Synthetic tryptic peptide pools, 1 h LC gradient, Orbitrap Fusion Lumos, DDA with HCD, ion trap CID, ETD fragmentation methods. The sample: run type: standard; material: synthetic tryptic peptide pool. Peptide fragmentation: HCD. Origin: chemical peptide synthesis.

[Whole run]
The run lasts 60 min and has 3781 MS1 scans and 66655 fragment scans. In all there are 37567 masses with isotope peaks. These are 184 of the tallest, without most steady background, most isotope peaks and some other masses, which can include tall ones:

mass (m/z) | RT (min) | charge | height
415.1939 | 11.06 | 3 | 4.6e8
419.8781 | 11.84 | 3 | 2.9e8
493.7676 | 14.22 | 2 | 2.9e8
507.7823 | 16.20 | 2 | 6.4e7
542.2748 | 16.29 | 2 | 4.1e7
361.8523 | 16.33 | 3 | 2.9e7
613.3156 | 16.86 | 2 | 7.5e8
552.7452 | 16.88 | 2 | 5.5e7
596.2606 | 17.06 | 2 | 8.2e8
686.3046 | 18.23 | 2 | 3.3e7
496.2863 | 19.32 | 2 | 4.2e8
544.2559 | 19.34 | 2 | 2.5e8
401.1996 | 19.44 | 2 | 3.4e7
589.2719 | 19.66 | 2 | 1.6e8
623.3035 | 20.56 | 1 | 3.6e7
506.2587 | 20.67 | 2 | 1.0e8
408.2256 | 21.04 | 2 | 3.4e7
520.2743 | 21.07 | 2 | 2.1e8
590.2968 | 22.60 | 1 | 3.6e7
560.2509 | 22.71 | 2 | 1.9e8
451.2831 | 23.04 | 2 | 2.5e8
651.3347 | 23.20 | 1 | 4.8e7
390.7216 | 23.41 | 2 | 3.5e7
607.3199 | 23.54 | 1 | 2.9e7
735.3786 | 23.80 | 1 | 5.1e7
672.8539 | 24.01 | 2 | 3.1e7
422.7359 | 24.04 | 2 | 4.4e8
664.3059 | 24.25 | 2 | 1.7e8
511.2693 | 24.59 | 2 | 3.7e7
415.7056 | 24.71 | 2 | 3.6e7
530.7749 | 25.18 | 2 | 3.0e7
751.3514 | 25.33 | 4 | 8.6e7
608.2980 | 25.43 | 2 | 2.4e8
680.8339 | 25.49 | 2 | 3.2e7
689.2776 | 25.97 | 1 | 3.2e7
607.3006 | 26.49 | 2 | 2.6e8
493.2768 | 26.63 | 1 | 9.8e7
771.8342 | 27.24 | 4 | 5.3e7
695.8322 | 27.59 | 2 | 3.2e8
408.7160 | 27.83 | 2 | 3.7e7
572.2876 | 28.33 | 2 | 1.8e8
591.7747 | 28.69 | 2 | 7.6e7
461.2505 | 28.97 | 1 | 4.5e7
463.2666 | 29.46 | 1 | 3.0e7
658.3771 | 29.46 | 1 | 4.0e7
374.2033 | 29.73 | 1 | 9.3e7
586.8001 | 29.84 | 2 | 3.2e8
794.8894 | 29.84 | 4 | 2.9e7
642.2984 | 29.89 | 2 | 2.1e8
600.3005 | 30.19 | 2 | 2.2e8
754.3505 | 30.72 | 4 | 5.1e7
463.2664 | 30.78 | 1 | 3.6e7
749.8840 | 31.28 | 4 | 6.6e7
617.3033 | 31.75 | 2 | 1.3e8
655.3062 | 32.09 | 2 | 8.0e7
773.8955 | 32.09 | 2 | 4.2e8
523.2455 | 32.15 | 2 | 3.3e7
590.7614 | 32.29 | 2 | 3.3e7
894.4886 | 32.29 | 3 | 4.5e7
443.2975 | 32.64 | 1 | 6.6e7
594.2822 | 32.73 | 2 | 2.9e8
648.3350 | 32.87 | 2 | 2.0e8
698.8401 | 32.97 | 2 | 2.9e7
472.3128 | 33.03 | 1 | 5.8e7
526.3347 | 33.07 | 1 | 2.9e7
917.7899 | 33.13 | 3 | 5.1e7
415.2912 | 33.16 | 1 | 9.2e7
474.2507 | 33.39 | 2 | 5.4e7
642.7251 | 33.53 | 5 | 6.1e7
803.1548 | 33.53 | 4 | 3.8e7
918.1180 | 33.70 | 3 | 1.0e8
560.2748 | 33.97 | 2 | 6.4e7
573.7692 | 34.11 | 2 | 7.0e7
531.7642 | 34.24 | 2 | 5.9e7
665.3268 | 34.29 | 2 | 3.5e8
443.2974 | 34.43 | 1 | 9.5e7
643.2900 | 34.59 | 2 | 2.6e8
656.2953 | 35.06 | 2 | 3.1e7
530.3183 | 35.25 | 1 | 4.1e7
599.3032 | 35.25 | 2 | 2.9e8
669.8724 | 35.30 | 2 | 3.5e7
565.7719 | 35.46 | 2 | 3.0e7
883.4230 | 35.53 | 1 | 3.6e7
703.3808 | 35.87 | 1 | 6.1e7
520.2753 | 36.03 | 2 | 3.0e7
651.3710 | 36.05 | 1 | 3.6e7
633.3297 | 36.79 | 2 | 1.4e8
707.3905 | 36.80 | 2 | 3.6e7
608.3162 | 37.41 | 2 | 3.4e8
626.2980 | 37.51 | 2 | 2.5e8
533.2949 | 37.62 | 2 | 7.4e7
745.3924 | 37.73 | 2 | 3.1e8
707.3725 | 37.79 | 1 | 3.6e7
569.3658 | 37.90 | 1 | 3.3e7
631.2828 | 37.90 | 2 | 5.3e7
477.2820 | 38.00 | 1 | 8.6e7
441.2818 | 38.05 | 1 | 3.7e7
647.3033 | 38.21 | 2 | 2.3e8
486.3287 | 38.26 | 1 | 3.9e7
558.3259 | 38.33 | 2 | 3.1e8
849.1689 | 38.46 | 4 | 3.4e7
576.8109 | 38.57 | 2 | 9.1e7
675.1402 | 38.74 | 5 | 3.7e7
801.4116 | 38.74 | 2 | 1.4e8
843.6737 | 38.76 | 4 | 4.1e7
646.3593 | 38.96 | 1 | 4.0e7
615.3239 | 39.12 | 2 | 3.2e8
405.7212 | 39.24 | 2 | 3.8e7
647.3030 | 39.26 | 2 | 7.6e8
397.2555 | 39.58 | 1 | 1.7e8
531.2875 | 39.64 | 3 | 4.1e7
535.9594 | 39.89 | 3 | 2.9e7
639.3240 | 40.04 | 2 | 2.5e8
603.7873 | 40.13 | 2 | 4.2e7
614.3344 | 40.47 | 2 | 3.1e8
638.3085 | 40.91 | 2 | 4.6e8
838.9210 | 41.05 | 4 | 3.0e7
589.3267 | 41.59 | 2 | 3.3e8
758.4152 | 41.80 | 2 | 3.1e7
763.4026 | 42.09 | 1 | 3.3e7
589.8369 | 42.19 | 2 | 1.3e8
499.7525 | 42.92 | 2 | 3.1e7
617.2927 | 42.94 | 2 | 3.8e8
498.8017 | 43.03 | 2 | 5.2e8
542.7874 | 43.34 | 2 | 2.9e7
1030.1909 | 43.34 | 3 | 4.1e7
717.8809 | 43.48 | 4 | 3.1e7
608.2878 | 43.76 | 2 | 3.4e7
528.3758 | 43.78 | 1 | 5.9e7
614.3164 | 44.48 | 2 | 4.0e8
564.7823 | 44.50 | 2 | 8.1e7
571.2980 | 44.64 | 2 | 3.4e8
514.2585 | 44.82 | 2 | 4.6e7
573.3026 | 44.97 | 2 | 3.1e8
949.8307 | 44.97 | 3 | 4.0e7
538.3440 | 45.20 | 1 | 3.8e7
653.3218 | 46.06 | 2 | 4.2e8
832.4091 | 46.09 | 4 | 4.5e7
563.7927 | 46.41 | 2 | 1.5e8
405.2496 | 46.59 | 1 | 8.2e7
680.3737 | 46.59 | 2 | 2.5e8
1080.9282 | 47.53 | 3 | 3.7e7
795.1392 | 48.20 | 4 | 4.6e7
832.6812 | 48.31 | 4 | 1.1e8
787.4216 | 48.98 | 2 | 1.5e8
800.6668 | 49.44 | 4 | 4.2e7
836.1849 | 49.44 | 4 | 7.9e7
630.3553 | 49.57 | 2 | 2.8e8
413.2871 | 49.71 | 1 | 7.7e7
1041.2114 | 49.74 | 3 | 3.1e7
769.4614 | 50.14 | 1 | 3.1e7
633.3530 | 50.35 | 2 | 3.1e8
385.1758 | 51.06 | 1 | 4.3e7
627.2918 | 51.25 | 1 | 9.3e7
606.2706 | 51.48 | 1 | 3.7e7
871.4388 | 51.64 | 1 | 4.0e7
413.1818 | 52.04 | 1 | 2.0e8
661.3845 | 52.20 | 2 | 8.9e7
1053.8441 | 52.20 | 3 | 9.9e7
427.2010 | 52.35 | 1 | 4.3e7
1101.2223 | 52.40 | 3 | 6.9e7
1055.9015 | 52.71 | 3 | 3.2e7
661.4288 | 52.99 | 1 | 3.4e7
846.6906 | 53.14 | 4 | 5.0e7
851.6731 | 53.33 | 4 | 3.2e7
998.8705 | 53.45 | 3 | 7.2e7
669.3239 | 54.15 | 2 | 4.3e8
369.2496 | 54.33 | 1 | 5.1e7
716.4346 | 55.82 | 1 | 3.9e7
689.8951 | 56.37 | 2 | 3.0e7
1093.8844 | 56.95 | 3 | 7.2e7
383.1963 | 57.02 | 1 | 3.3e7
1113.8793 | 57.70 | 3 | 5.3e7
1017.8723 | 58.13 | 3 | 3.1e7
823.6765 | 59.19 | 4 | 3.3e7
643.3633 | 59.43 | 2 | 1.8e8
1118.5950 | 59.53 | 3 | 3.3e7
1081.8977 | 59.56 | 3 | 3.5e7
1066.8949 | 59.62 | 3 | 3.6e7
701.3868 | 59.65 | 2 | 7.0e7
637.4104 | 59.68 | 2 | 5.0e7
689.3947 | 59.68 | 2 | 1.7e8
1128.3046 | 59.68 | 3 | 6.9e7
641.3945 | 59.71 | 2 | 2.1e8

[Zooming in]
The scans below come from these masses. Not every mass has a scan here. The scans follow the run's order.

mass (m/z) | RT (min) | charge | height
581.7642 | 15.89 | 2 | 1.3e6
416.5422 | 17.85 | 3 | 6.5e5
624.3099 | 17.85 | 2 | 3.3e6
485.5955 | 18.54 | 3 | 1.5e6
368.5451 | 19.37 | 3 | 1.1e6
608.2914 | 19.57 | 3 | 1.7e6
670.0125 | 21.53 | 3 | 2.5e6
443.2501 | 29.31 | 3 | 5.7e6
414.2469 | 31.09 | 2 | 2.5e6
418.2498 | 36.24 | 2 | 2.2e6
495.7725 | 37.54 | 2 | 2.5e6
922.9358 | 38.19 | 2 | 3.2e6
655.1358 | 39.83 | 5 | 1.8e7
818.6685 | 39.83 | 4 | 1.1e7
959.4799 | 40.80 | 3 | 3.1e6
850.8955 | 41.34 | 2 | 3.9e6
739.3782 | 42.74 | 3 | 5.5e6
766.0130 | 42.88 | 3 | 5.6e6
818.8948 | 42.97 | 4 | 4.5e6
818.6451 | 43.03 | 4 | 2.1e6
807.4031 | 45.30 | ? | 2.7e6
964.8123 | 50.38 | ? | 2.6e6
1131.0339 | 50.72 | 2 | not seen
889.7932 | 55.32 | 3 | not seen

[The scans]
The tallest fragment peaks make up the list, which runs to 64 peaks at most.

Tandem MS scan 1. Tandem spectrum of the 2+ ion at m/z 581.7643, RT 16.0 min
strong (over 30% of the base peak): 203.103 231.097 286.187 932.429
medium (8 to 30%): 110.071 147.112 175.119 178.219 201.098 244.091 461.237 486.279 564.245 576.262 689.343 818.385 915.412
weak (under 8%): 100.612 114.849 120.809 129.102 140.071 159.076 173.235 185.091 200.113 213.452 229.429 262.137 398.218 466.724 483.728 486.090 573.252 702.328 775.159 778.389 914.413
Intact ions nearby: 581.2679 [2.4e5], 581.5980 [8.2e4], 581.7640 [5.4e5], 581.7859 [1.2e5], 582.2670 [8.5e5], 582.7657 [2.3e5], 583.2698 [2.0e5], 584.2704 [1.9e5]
Marked peaks: y1-H2O at 129.102; y1 at 147.112; a2 at 203.103; b2 at 231.097; internal EN at 244.091; y2 at 262.137; y4 at 461.237; y8^2+ at 466.724; precursor-NH3^2+ at 573.252; y5 at 576.262; y6 at 689.343; y7 at 818.385; y8-H2O at 914.413; y8-NH3 at 915.412; y8 at 932.429
Best candidate: TENELDQADK
Posterior probability: 0.99
Next best: none found

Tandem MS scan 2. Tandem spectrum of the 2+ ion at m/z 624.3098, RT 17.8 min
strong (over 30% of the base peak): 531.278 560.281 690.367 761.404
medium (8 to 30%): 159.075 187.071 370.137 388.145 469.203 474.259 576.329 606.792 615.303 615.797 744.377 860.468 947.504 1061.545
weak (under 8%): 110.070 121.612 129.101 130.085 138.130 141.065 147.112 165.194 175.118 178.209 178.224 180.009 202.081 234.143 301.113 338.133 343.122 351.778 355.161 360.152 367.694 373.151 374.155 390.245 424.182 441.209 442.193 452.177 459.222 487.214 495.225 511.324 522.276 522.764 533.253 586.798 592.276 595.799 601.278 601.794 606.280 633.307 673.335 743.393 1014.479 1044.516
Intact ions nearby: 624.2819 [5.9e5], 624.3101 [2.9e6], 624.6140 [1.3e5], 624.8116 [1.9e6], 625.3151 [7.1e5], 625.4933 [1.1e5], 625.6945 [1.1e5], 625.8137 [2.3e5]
Marked peaks: y1-H2O at 129.101; y1-NH3 at 130.085; y1 at 147.112; a2 at 159.075; b2 at 187.071; internal NS at 202.081; y2 at 234.143; b3 at 301.113; a4 at 360.152; b4-H2O at 370.137; b4 at 388.145; y3 at 390.245; a5 at 459.222; b5-H2O at 469.203; y8^2+ at 474.259; b5 at 487.214; y9-H2O^2+ at 522.276; y9-NH3^2+ at 522.764; y9^2+ at 531.278; y4 at 576.329; y10-H2O^2+ at 586.798; y10^2+ at 595.799; precursor-H2O^2+ at 615.303; precursor-NH3^2+ at 615.797; y5-NH3 at 673.335; y5 at 690.367; y6-H2O at 743.393; y6-NH3 at 744.377; y6 at 761.404; y7 at 860.468; y8 at 947.504; b9 at 1014.479; y9-NH3 at 1044.516; y9 at 1061.545
Best candidate: GENSVANWRSK
Posterior probability: 0.99
Next best: none found

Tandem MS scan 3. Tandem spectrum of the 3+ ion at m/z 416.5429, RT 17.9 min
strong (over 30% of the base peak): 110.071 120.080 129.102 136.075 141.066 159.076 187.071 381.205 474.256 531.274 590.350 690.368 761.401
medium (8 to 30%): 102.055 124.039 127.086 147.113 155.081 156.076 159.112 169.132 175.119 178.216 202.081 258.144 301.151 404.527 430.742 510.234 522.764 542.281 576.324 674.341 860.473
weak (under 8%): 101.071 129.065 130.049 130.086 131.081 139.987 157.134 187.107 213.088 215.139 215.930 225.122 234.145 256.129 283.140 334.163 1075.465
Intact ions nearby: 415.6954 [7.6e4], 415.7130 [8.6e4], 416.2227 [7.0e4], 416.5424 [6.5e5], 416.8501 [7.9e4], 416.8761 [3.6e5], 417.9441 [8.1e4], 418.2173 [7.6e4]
Same neutral mass as scan 2, at another charge and at about the same time. Recurring here: that scan's y1, y2, y4, y5, y6, y7, y8^2+ and y9^2+.
Marked peaks: imm(E) at 102.055; y1-H2O at 129.102; y1-NH3 at 130.086; y1 at 147.113; a2 at 159.076; internal SV-CO at 159.112; b2 at 187.071; internal SV at 187.107; internal NS at 202.081; y2 at 234.145; internal SVA at 258.144; internal NSV-H2O at 283.140; internal NSV at 301.151; y6^2+ at 381.205; y7^2+ at 430.742; y8^2+ at 474.256; y9-NH3^2+ at 522.764; y9^2+ at 531.274; y4 at 576.324; y5 at 690.368; y6 at 761.401; y7 at 860.473
Best candidate: GENSVANWRSK
Posterior probability: 0.99
Next best: none found

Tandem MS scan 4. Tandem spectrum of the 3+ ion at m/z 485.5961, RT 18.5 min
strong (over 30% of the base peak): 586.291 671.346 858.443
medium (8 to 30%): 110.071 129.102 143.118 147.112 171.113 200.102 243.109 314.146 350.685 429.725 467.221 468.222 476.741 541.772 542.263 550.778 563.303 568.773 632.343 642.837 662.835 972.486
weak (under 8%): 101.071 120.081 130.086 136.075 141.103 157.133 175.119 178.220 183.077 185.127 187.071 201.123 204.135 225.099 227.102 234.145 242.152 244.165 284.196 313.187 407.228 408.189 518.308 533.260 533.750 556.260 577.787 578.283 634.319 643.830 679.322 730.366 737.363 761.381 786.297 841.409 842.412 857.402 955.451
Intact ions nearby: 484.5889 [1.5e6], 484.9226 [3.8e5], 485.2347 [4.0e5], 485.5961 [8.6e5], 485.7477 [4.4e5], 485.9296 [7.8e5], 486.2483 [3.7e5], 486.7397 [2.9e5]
Marked peaks: imm(Q) at 101.071; y1-H2O at 129.102; y1-NH3 at 130.086; a2 at 143.118; y1 at 147.112; internal LA-CO at 157.133; b2 at 171.113; internal LA at 185.127; internal AQ at 200.102; internal PE at 227.102; internal GLA at 242.152; internal QN at 243.109; b3 at 284.196; internal LAQ at 313.187; internal AQN at 314.146; y7^2+ at 429.725; y4 at 518.308; y9-H2O^2+ at 541.772; y9-NH3^2+ at 542.263; y9^2+ at 550.778; y10-NH3^2+ at 577.787; y10-NH3^2+ iso1 at 578.283; y10^2+ at 586.291; y5 at 632.343; y11-NH3^2+ at 634.319; y11^2+ at 642.837; y12-NH3^2+ at 662.835; y12^2+ at 671.346; y6 at 761.381; y7-NH3 at 841.409; y7 at 858.443; y8-NH3 at 955.451; y8 at 972.486
Best candidate: LGLAQNPENQSRK
Posterior probability: 0.99
Next best: none found

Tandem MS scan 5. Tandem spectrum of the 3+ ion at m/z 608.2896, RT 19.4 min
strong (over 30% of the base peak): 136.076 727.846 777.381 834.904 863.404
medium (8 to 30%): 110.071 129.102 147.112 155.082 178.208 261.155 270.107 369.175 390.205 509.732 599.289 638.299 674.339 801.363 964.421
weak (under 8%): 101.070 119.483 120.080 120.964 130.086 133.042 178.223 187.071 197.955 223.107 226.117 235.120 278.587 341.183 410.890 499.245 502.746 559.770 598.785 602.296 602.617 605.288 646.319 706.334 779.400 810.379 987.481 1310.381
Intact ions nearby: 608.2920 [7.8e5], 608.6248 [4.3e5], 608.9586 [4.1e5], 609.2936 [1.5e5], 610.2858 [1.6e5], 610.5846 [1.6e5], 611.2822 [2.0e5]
Marked peaks: imm(Q) at 101.070; y1-H2O at 129.102; y1-NH3 at 130.086; imm(Y) at 136.076; y1 at 147.112; b2 at 155.082; internal GE at 187.071; y2 at 261.155; b3 at 270.107; a4 at 341.183; b4 at 369.175; b9^2+ at 509.732; precursor-NH3^3+ at 602.617; y6 at 605.288; b12^2+ at 638.299; y12^2+ at 646.319; y7 at 706.334; y13^2+ at 727.846; y14^2+ at 777.381; y16^2+ at 863.404
Best candidate: PGDVYSQRDVTGTGENK
Posterior probability: 0.99
Next best: none found

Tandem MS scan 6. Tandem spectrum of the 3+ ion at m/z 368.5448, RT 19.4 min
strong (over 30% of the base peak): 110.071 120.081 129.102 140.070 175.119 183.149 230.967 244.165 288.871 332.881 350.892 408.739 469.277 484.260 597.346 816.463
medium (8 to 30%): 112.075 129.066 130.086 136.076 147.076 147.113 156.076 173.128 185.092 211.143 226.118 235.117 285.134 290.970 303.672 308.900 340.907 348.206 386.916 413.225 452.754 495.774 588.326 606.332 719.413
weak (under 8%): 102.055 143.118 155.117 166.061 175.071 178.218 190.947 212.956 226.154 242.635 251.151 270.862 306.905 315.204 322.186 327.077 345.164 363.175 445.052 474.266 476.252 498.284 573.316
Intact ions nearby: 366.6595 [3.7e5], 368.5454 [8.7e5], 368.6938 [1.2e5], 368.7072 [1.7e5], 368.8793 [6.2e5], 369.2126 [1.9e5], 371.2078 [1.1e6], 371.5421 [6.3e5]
Marked peaks: imm(H) at 110.071; y1-H2O at 129.102; y1-NH3 at 130.086; y1 at 147.113; a2 at 173.128; y2-H2O at 226.154; y2 at 244.165; y5^2+ at 303.672; internal PLH at 348.206; internal HPQ at 363.175; y7^2+ at 408.739; y4 at 469.277; y9^2+ at 495.774; b5 at 498.284; internal PLHPQ at 573.316; y5 at 606.332; y6 at 719.413; y7 at 816.463
Best candidate: LSSPLHPQPK
Posterior probability: 0.99
Next best: none found

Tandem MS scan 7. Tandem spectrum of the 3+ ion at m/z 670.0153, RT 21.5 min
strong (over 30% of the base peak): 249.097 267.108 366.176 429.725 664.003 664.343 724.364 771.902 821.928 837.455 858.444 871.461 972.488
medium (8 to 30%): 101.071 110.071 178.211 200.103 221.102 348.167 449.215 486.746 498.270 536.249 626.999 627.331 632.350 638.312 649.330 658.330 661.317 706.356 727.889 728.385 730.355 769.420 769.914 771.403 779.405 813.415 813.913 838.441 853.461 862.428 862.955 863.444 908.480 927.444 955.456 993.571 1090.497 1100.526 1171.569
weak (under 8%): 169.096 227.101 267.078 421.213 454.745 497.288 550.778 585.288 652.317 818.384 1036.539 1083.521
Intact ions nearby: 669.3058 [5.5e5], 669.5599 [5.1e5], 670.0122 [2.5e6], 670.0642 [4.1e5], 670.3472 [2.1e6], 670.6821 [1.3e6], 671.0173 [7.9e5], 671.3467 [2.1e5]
Compared with scan 4, this peptide measures about 553.26 Da heavier. Shared peaks include scan 4's y5, y7, y7^2+, y8 and y9^2+. Moved by the same mass: that scan's b2 to 724.364 (b7 here), b3 to 837.455 (b8 here).
Marked peaks: imm(Q) at 101.071; imm(H) at 110.071; internal AQ at 200.103; internal PE at 227.101; b2-H2O at 249.097; b2 at 267.108; b3-H2O at 348.167; b3 at 366.176; y7-NH3^2+ at 421.213; y7^2+ at 429.725; b4-H2O at 449.215; b9^2+ at 454.745; y8^2+ at 486.746; b5-H2O at 536.249; y9^2+ at 550.778; y17^3+ at 626.999; y17^3+ iso1 at 627.331; y5 at 632.350; b6-H2O at 649.330; precursor-H2O^3+ at 664.003; precursor-NH3^3+ at 664.343; b7-H2O at 706.356; b7 at 724.364; y13^2+ at 727.889; y13^2+ iso1 at 728.385; y14^2+ at 771.403; y14^2+ iso1 at 771.902; y15-NH3^2+ at 813.415; y15-NH3^2+ iso1 at 813.913; y15^2+ at 821.928; b8 at 837.455; y7 at 858.444; y16-NH3^2+ at 862.955; y16-NH3^2+ iso1 at 863.444; y16^2+ at 871.461; b9 at 908.480; y8-NH3 at 955.456; y8 at 972.488; b10 at 1036.539; y9-NH3 at 1083.521; y10 at 1171.569
Best candidate: EHVTSLGLAQNPENQSRK
Posterior probability: 0.90
Next best: none found

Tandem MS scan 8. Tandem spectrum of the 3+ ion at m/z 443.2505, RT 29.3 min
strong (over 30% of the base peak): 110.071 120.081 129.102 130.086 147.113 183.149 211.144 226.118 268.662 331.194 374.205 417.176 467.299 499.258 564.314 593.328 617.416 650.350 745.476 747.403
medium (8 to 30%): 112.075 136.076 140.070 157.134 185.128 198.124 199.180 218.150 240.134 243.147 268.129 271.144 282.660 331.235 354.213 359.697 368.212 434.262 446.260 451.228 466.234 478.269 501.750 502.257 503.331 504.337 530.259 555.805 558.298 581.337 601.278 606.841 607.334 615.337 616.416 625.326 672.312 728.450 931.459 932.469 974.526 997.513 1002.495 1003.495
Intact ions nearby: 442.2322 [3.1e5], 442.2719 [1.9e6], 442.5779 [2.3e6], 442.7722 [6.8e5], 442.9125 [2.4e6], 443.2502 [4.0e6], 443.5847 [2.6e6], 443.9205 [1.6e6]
Marked peaks: imm(F) at 120.081; y1-H2O at 129.102; y1-NH3 at 130.086; y1 at 147.113; internal LA-CO at 157.134; internal LA at 185.128; a2 at 198.124; y2 at 218.150; b2 at 226.118; b5-NH3^2+ at 282.660; y3 at 331.235; b3 at 354.213; b7-NH3^2+ at 359.697; b7^2+ at 368.212; y7^2+ at 374.205; internal PGFD at 417.176; y4 at 446.260; b4 at 467.299; b9^2+ at 499.258; internal PGFDL at 530.259; b10^2+ at 555.805; b5-NH3 at 564.314; b5 at 581.337; y5 at 593.328; y11-H2O^2+ at 606.841; y11-NH3^2+ at 607.334; y6 at 650.350; y7 at 747.403; y9 at 974.526; b9 at 997.513
Best candidate: PQKLNPGFDLAK
Posterior probability: 0.99
Next best: none found

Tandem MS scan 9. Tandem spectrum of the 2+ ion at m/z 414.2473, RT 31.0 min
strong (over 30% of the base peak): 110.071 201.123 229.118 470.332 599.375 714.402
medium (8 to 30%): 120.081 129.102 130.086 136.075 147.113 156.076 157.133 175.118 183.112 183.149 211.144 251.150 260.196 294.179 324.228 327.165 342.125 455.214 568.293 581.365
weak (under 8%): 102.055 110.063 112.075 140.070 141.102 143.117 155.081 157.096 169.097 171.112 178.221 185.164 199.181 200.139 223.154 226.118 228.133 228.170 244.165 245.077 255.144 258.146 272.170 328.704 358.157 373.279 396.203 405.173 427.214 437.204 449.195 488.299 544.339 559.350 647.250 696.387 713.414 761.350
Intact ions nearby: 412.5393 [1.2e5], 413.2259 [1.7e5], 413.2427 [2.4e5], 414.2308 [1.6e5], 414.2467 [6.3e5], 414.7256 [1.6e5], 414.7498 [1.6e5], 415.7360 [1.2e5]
Marked peaks: imm(E) at 102.055; y1-H2O at 129.102; y1-NH3 at 130.086; y1 at 147.113; internal PL-CO at 183.149; a2 at 201.123; internal PL at 211.144; b2 at 229.118; internal DE at 245.077; y2 at 260.196; internal PLL at 324.228; internal DEP at 342.125; b3 at 358.157; y3 at 373.279; a4 at 427.214; b4-H2O at 437.204; b4 at 455.214; y4 at 470.332; b5 at 568.293; y5-H2O at 581.365; y5 at 599.375; y6-H2O at 696.387; y6 at 714.402
Best candidate: LDEPLLK
Posterior probability: 0.99
Next best: none found

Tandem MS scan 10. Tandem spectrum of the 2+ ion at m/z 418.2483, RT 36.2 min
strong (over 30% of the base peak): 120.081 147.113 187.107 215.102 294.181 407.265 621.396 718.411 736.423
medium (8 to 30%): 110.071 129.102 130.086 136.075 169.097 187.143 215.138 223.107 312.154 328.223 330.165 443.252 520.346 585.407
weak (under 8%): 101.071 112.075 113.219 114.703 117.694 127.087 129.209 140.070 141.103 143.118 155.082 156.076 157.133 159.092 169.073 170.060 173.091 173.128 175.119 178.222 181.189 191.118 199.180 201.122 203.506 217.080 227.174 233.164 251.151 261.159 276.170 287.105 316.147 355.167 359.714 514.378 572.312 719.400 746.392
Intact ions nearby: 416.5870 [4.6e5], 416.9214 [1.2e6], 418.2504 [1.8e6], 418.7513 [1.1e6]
Marked peaks: imm(F) at 120.081; y1-H2O at 129.102; y1-NH3 at 130.086; y1 at 147.113; a2 at 187.107; internal TI-CO at 187.143; internal IL-CO at 199.180; b2 at 215.102; internal TI at 215.138; internal DT at 217.080; internal IL at 227.174; internal LF-CO at 233.164; internal LF at 261.159; y2-H2O at 276.170; y2 at 294.181; internal DTI-H2O at 312.154; b3 at 316.147; internal TIL at 328.223; internal DTI at 330.165; y6-H2O^2+ at 359.714; y3 at 407.265; internal DTIL at 443.252; y4 at 520.346; y5 at 621.396; y6-H2O at 718.411; y6-NH3 at 719.400; y6 at 736.423
Best candidate: VDTILFK
Posterior probability: 0.99
Next best: none found

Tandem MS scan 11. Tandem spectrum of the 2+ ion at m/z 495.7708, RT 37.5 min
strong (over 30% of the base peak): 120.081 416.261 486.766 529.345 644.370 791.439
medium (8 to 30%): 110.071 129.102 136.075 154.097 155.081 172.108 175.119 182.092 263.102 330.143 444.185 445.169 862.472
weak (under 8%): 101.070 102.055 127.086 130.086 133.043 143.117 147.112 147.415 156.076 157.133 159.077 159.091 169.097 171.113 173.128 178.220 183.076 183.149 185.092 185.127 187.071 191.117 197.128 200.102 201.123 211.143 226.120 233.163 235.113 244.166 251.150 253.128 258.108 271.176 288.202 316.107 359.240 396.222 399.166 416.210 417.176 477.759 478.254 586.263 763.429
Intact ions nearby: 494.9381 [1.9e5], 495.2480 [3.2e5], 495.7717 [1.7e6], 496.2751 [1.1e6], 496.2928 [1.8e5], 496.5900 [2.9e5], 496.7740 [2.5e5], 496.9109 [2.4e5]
Marked peaks: a1 at 101.070; imm(F) at 120.081; internal IG-CO at 143.117; internal AL-CO at 157.133; internal IG at 171.113; a2 at 172.108; y1 at 175.119; b2-H2O at 182.092; b2-NH3 at 183.076; internal AL at 185.127; b2 at 200.102; internal FD at 263.102; y2-NH3 at 271.176; y2 at 288.202; b3-NH3 at 330.143; y3 at 359.240; y7^2+ at 396.222; y4 at 416.261; b4-H2O at 444.185; b4-NH3 at 445.169; precursor-H2O^2+ at 486.766; y5 at 529.345; y6 at 644.370; y7 at 791.439; y8 at 862.472
Best candidate: QAFDIGALR
Posterior probability: 0.99
Next best: none found

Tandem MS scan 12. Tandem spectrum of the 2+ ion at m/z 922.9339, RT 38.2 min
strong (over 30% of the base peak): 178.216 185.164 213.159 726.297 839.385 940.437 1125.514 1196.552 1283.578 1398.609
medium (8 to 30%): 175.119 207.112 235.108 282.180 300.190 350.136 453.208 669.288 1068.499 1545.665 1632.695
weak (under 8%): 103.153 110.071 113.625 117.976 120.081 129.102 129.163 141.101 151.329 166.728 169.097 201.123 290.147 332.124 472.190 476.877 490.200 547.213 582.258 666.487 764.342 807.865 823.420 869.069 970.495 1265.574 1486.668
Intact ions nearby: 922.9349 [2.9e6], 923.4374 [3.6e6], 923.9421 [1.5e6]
Marked peaks: imm(F) at 120.081; y1 at 175.119; a2 at 185.164; internal LS at 201.123; internal SF-CO at 207.112; b2 at 213.159; internal SF at 235.108; b3-H2O at 282.180; y2 at 290.147; b3 at 300.190; internal SFD-H2O at 332.124; internal SFD at 350.136; y3 at 453.208; y4 at 582.258; y5 at 669.288; y6 at 726.297; y14-H2O^2+ at 764.342; y15-H2O^2+ at 807.865; y7 at 839.385; y8 at 940.437; y9 at 1068.499; y10 at 1125.514; y11 at 1196.552; y12-H2O at 1265.574; y12 at 1283.578; y13 at 1398.609; y14 at 1545.665; y15 at 1632.695
Best candidate: VLSFDSAGQTLGSEYDR
Posterior probability: 0.99
Next best: none found

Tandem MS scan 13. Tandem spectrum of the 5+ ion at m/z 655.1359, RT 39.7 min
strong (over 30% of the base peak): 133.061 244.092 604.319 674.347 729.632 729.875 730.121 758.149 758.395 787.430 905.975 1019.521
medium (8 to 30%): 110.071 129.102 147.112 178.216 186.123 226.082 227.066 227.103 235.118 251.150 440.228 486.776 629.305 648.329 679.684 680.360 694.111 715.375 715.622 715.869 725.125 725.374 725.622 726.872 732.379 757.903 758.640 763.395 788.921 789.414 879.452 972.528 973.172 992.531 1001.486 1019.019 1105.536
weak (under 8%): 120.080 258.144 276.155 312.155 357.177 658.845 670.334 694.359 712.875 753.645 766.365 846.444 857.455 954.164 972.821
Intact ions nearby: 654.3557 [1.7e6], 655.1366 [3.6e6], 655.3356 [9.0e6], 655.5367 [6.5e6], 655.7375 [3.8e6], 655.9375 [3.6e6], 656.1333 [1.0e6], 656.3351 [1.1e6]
Marked peaks: imm(H) at 110.071; imm(F) at 120.080; y1-H2O at 129.102; y1 at 147.112; b2-H2O at 226.082; b2-NH3 at 227.066; b2 at 244.092; y2-H2O at 258.144; y2 at 276.155; b3 at 357.177; y9^2+ at 486.776; y16^3+ at 604.319; y12^2+ at 658.845; y6 at 674.347; y18^3+ at 679.684; y13^2+ at 732.379; y7 at 787.430; y14^2+ at 788.921; y14^2+ iso1 at 789.414; y22^3+ at 846.444; y15^2+ at 857.455; y16^2+ at 905.975; y18^2+ at 1019.019; y18^2+ iso1 at 1019.521
Best candidate: DQLGSSFHLHLPEPHIFQSEGKIGNQVEK
Posterior probability: 0.99
Next best: none found

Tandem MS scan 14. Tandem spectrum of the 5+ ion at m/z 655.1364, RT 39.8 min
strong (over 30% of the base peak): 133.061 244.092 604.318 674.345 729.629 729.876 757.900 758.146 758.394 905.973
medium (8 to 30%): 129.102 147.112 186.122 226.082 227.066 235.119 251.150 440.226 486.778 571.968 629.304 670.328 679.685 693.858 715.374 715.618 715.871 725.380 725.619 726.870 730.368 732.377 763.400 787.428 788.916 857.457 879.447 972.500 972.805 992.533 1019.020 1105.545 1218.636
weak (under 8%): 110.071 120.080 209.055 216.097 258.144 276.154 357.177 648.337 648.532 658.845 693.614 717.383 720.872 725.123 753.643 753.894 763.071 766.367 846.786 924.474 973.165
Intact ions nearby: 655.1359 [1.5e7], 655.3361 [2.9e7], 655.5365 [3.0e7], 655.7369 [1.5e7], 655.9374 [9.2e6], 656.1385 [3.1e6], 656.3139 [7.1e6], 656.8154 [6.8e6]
Same precursor as scan 13 and at about the same time. Shared peaks include that scan's y12^2+, y13^2+, y14^2+, y15^2+, y16^2+, y16^3+, y18^2+ and y18^3+.
Marked peaks: imm(H) at 110.071; imm(F) at 120.080; y1-H2O at 129.102; y1 at 147.112; internal GK at 186.122; a2 at 216.097; b2-H2O at 226.082; b2-NH3 at 227.066; internal PH at 235.119; b2 at 244.092; internal HL at 251.150; y2-H2O at 258.144; y2 at 276.154; b3 at 357.177; y9^2+ at 486.778; y15^3+ at 571.968; y16^3+ at 604.318; y12^2+ at 658.845; y6 at 674.345; y18^3+ at 679.685; y19^3+ at 717.383; y13^2+ at 732.377; y20^3+ at 763.071; y20^3+ iso1 at 763.400; y7 at 787.428; y14^2+ at 788.916; y15^2+ at 857.457; y16^2+ at 905.973; y24^3+ at 924.474; y26^3+ at 972.500; y18^2+ at 1019.020
Best candidate: DQLGSSFHLHLPEPHIFQSEGKIGNQVEK
Posterior probability: 0.99
Next best: none found

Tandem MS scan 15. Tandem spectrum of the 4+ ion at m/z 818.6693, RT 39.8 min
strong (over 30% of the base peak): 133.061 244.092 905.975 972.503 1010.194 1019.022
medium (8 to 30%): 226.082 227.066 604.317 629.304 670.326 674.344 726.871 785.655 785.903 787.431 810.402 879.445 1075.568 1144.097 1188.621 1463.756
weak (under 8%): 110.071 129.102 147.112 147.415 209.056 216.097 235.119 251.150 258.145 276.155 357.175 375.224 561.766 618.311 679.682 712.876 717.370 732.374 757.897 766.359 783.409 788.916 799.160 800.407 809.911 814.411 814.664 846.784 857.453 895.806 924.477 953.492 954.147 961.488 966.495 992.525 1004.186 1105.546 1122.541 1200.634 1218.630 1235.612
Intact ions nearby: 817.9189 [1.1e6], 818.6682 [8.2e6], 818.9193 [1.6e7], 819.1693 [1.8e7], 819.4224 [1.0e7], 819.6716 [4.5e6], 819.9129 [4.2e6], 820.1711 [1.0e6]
The same neutral mass as scan 14, in a different charge state and at about the same time. Shared peaks include scan 14's y15^2+, y16^2+, y16^3+, y18^2+, y18^3+, y19^3+, y24^3+ and y26^3+.
Marked peaks: imm(H) at 110.071; y1-H2O at 129.102; y1 at 147.112; a2 at 216.097; b2-H2O at 226.082; b2-NH3 at 227.066; internal PH at 235.119; b2 at 244.092; internal HL at 251.150; y2-H2O at 258.145; y2 at 276.155; b3 at 357.175; y3 at 375.224; b10^2+ at 561.766; y16^3+ at 604.317; b11^2+ at 618.311; y6 at 674.344; y18^3+ at 679.682; y19^3+ at 717.370; y13^2+ at 732.374; y27^4+ at 757.897; y7 at 787.431; y14^2+ at 788.916; precursor-NH3^4+ at 814.411; precursor-NH3^4+ iso1 at 814.664; y15^2+ at 857.453; y16^2+ at 905.975; y24^3+ at 924.477; y25^3+ at 953.492; y17-H2O^2+ at 961.488; b26^3+ at 966.495; y26^3+ at 972.503; y27^3+ at 1010.194; y18^2+ at 1019.022; y19^2+ at 1075.568; b10 at 1122.541; y20^2+ at 1144.097; y11 at 1188.621; y21^2+ at 1200.634; b11 at 1235.612; y13 at 1463.756
Best candidate: DQLGSSFHLHLPEPHIFQSEGKIGNQVEK
Posterior probability: 0.99
Next best: none found

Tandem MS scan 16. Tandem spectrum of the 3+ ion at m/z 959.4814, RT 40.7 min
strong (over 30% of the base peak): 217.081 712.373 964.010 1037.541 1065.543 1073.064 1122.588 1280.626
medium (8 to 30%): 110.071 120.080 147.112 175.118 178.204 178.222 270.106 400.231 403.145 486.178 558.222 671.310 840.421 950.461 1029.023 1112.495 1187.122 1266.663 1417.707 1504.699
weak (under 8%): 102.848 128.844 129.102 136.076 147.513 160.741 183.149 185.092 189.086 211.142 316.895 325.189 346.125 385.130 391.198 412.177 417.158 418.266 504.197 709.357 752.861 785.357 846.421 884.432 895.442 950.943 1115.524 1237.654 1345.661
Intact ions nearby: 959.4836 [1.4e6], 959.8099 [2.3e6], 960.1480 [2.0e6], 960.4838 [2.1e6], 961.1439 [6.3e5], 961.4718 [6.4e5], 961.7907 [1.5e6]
Marked peaks: imm(H) at 110.071; imm(F) at 120.080; internal PL-CO at 183.149; internal PS at 185.092; a2 at 189.086; internal PL at 211.142; b2 at 217.081; b3 at 346.125; b4-H2O at 385.130; b4 at 403.145; internal EGTE at 417.158; b5-H2O at 486.178; b5 at 504.197; y12^2+ at 709.357; y13^2+ at 752.861; b8-H2O at 785.357; y17^2+ at 964.010; y18-NH3^2+ at 1029.023; y9 at 1037.541; y19^2+ at 1073.064; y20^2+ at 1122.588; y21^2+ at 1187.122; y22^2+ at 1237.654; y11 at 1280.626; y12 at 1417.707; y13 at 1504.699
Best candidate: TDEGTEVAFPLLVSHRSQPQQPSQPQ
Posterior probability: 0.90
Next best: none found

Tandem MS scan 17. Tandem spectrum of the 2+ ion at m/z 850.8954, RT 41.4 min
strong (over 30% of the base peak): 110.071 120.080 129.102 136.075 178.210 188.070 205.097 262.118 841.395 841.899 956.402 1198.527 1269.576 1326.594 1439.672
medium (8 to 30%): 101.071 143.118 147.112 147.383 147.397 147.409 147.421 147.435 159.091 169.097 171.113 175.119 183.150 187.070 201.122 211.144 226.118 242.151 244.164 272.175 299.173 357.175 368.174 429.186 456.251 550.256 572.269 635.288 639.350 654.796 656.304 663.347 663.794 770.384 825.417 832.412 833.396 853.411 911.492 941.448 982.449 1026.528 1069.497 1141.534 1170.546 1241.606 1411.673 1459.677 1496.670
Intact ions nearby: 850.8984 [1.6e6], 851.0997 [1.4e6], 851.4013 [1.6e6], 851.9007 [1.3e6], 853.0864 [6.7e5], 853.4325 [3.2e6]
Marked peaks: imm(Q) at 101.071; internal GL-CO at 143.118; imm(W) at 159.091; internal GL at 171.113; internal EG at 187.070; y1 at 205.097; internal AGL at 242.151; y2 at 262.118; internal AGLG at 299.173; b12^2+ at 635.288; b13-H2O^2+ at 654.796; b6 at 656.304; b13^2+ at 663.794; b8 at 841.395; precursor-H2O^2+ at 841.899; b9 at 956.402; b10 at 1069.497; a11 at 1170.546; b11 at 1198.527; b12 at 1269.576; b13 at 1326.594; a14 at 1411.673; b14 at 1439.672; b15 at 1496.670
Best candidate: DTEGPRQGDLEAGLGW
Posterior probability: 0.99
Next best: none found

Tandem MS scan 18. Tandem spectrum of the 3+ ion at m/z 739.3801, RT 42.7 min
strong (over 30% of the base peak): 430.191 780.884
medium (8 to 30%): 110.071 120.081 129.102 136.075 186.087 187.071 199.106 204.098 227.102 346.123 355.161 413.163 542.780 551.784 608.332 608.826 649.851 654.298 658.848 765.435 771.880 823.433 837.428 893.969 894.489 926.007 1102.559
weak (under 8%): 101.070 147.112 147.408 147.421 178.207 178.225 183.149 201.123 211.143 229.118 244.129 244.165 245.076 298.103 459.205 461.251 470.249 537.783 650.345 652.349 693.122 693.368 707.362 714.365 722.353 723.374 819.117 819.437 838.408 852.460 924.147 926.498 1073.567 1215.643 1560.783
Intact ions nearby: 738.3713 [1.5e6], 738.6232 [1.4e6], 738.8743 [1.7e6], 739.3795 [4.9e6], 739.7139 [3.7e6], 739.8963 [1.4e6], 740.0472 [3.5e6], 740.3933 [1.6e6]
Marked peaks: imm(Q) at 101.070; imm(H) at 110.071; imm(Y) at 136.075; internal LP-CO at 183.149; y2-H2O at 186.087; y2-NH3 at 187.071; internal PE-CO at 199.106; internal LS at 201.123; y2 at 204.098; internal LP at 211.143; internal PE at 227.102; internal DI at 229.118; internal ED at 245.076; internal TED at 346.123; internal PEQ at 355.161; y4-NH3 at 413.163; y4 at 430.191; internal LTED at 459.205; b9-H2O^2+ at 461.251; b9^2+ at 470.249; b10-H2O^2+ at 542.780; b10^2+ at 551.784; b11^2+ at 608.332; b11^2+ iso1 at 608.826; b12-H2O^2+ at 649.851; b12-NH3^2+ at 650.345; b6 at 652.349; b12^2+ at 658.848; b13-H2O^2+ at 714.365; b13^2+ at 723.374; b7 at 765.435; b14-H2O^2+ at 771.880; b14^2+ at 780.884; b15^2+ at 837.428; b8 at 852.460; b16^2+ at 893.969; b10 at 1102.559; b11 at 1215.643
Best candidate: TARHSVLSSYLTEDILPEQG
Posterior probability: 0.99
Next best: none found

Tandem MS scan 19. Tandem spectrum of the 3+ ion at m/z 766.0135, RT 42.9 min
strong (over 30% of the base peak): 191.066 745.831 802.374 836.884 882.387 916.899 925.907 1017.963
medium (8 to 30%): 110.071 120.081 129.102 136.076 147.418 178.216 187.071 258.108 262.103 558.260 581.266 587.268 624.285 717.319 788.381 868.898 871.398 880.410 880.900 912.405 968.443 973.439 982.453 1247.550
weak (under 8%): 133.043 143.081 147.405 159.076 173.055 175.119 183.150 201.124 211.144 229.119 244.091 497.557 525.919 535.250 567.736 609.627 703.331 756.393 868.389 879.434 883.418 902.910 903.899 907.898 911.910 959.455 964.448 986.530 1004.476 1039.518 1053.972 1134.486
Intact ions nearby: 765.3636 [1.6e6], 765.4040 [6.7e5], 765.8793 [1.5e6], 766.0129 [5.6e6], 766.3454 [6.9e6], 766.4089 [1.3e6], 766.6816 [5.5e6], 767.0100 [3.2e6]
Marked peaks: imm(H) at 110.071; imm(C(cam)) at 133.043; internal AA at 143.081; internal AD-CO at 159.076; y2-H2O at 173.055; internal AD at 187.071; y2 at 191.066; internal SL at 201.124; y3-H2O at 244.091; internal QE at 258.108; y3 at 262.103; b11^2+ at 567.736; b12^2+ at 624.285; b13^2+ at 717.319; b14^2+ at 745.831; b15^2+ at 802.374; b16^2+ at 882.387; b17-H2O^2+ at 916.899; b17^2+ at 925.907; b18-H2O^2+ at 973.439; b18^2+ at 982.453; b19^2+ at 1017.963; b11 at 1134.486; b12 at 1247.550
Best candidate: GGSQEHGLC[+57.0215]AHLWGLC[+57.0215]SLAADG
Posterior probability: 0.90
Next best: none found

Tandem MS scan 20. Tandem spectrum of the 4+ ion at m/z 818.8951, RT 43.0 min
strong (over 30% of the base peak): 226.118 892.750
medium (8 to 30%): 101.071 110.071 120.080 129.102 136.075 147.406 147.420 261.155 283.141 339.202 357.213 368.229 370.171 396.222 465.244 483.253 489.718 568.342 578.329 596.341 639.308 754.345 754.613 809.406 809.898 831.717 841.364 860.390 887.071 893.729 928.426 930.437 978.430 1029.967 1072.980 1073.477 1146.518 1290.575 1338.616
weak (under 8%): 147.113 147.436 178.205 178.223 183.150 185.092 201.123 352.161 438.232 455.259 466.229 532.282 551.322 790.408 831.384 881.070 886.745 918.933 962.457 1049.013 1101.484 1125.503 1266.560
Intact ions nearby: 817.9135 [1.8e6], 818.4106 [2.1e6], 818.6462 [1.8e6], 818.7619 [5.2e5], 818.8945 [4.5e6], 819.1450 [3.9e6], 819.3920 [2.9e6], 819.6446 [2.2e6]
Marked peaks: imm(Q) at 101.071; imm(H) at 110.071; imm(F) at 120.080; y1-H2O at 129.102; imm(Y) at 136.075; y1 at 147.113; internal PS at 185.092; b2 at 201.123; internal PQ at 226.118; y2 at 261.155; internal GPQ at 283.141; internal PQI at 339.202; internal SGPQ at 370.171; internal GPQI at 396.222; a5 at 455.259; b5-H2O at 465.244; b5-NH3 at 466.229; b5 at 483.253; y8^2+ at 489.718; internal PSSLF at 532.282; a6 at 568.342; b6-H2O at 578.329; b6 at 596.341; y5 at 639.308; y6 at 754.345; y21^3+ at 831.384; y21^3+ iso1 at 831.717; y7 at 841.364; y22^3+ at 860.390; y23^3+ at 892.750; y15^2+ at 928.426; y24^3+ at 930.437; y8 at 978.430; y18^2+ at 1072.980; y18^2+ iso1 at 1073.477; y9 at 1125.503; y19^2+ at 1146.518; y23^2+ at 1338.616
Best candidate: LSGPQIPSSLFSTTHETSLYFHSDYSQNK at M+1
Posterior probability: 0.99
Next best: none found

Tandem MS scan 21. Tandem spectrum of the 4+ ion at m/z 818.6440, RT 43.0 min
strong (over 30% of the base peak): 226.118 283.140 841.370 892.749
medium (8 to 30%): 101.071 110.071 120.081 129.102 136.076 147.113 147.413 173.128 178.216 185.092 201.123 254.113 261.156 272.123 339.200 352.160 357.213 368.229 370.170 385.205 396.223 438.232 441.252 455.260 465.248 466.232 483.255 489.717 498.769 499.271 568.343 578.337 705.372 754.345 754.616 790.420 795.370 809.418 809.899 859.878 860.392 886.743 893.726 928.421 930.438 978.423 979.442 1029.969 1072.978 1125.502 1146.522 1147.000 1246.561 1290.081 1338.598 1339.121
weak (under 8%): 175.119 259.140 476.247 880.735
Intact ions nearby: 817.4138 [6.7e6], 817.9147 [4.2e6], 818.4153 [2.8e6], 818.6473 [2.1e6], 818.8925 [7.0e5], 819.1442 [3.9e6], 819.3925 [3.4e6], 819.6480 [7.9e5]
Marked peaks: imm(Q) at 101.071; imm(H) at 110.071; imm(F) at 120.081; y1-H2O at 129.102; imm(Y) at 136.076; y1 at 147.113; a2 at 173.128; internal PS at 185.092; b2 at 201.123; internal PQ at 226.118; internal PSS-H2O at 254.113; y2 at 261.156; internal PSS at 272.123; internal GPQ at 283.140; internal PQI at 339.200; internal SGPQ at 370.170; internal IPSS at 385.205; internal GPQI at 396.223; a5 at 455.260; b5-H2O at 465.248; b5-NH3 at 466.232; y4 at 476.247; b5 at 483.255; y8^2+ at 489.717; b6-H2O at 578.337; y6 at 754.345; y13^2+ at 795.370; y7 at 841.370; y14^2+ at 859.878; y22^3+ at 860.392; y23^3+ at 892.749; y15^2+ at 928.421; y24^3+ at 930.438; y8 at 978.423; y8 iso1 at 979.442; y18^2+ at 1072.978; y9 at 1125.502; y19^2+ at 1146.522; y21^2+ at 1246.561; y22^2+ at 1290.081; y23^2+ at 1338.598; y23^2+ iso1 at 1339.121
Best candidate: LSGPQIPSSLFSTTHETSLYFHSDYSQNK
Posterior probability: 0.99
Next best: none found

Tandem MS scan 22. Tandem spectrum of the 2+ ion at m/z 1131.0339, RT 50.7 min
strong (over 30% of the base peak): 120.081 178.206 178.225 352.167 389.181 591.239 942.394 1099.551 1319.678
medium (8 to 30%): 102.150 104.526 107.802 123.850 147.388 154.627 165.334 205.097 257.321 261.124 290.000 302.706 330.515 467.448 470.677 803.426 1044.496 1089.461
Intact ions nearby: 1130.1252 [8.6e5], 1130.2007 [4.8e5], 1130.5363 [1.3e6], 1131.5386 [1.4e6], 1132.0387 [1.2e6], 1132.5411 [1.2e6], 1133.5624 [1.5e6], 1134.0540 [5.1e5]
Marked peaks: imm(F) at 120.081; y1 at 205.097; y2 at 352.167; internal PYQ at 389.181; internal PYQSD at 591.239; b7 at 803.426; y7 at 942.394; y8 at 1089.461; b13 at 1319.678
Best candidate: LKESLMTPGSGAFPYQSDFW
Posterior probability: 0.90
Next best: none found

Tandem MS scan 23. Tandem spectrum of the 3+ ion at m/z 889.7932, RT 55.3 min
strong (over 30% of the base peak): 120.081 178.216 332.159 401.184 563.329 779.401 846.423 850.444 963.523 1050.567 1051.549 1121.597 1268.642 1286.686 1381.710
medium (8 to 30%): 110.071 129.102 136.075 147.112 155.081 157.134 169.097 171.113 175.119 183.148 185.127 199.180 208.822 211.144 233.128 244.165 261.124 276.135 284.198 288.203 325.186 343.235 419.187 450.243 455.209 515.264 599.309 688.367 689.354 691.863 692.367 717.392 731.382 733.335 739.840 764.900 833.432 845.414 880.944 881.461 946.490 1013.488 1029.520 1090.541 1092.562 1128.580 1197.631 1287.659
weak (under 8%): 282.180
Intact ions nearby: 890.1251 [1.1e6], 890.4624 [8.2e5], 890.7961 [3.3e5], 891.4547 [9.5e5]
Marked peaks: imm(H) at 110.071; imm(F) at 120.081; imm(Y) at 136.075; a2 at 157.134; internal AP at 169.097; internal AV at 171.113; y1 at 175.119; b2 at 185.127; internal PY-CO at 233.128; internal PY at 261.124; internal FQ at 276.135; internal APY at 332.159; internal SAPY at 419.187; y3 at 450.243; b9^2+ at 515.264; y4 at 563.329; b11-H2O^2+ at 599.309; y5 at 692.367; y6 at 779.401; y16-H2O^2+ at 846.423; y7 at 850.444; y8-NH3 at 946.490; y8 at 963.523; b9 at 1029.520; y9 at 1050.567; y10 at 1121.597; b10 at 1128.580; b12-H2O at 1268.642; y12 at 1381.710
Best candidate: LALSYLC[+57.0215]HAVSAPYASLASELFQR
Posterior probability: 0.99
Next best: none found

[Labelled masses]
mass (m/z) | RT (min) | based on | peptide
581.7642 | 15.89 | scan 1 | TENELDQADK
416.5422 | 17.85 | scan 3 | GENSVANWRSK
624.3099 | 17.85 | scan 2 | GENSVANWRSK
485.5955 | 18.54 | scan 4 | LGLAQNPENQSRK
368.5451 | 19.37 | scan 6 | LSSPLHPQPK
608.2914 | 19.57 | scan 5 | PGDVYSQRDVTGTGENK
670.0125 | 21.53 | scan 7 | EHVTSLGLAQNPENQSRK
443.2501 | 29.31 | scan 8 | PQKLNPGFDLAK
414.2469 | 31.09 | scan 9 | LDEPLLK
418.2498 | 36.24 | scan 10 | VDTILFK
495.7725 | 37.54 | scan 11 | QAFDIGALR
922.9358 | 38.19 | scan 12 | VLSFDSAGQTLGSEYDR
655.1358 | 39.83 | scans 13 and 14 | DQLGSSFHLHLPEPHIFQSEGKIGNQVEK
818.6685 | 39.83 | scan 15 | DQLGSSFHLHLPEPHIFQSEGKIGNQVEK
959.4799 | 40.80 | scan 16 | TDEGTEVAFPLLVSHRSQPQQPSQPQ
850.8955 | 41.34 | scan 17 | DTEGPRQGDLEAGLGW
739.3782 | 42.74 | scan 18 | TARHSVLSSYLTEDILPEQG
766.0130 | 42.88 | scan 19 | GGSQEHGLC[+57.0215]AHLWGLC[+57.0215]SLAADG
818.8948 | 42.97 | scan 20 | LSGPQIPSSLFSTTHETSLYFHSDYSQNK at M+1
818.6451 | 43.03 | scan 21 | LSGPQIPSSLFSTTHETSLYFHSDYSQNK
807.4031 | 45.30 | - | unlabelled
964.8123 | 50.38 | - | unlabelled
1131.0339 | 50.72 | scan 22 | LKESLMTPGSGAFPYQSDFW
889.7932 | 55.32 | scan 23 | LALSYLC[+57.0215]HAVSAPYASLASELFQR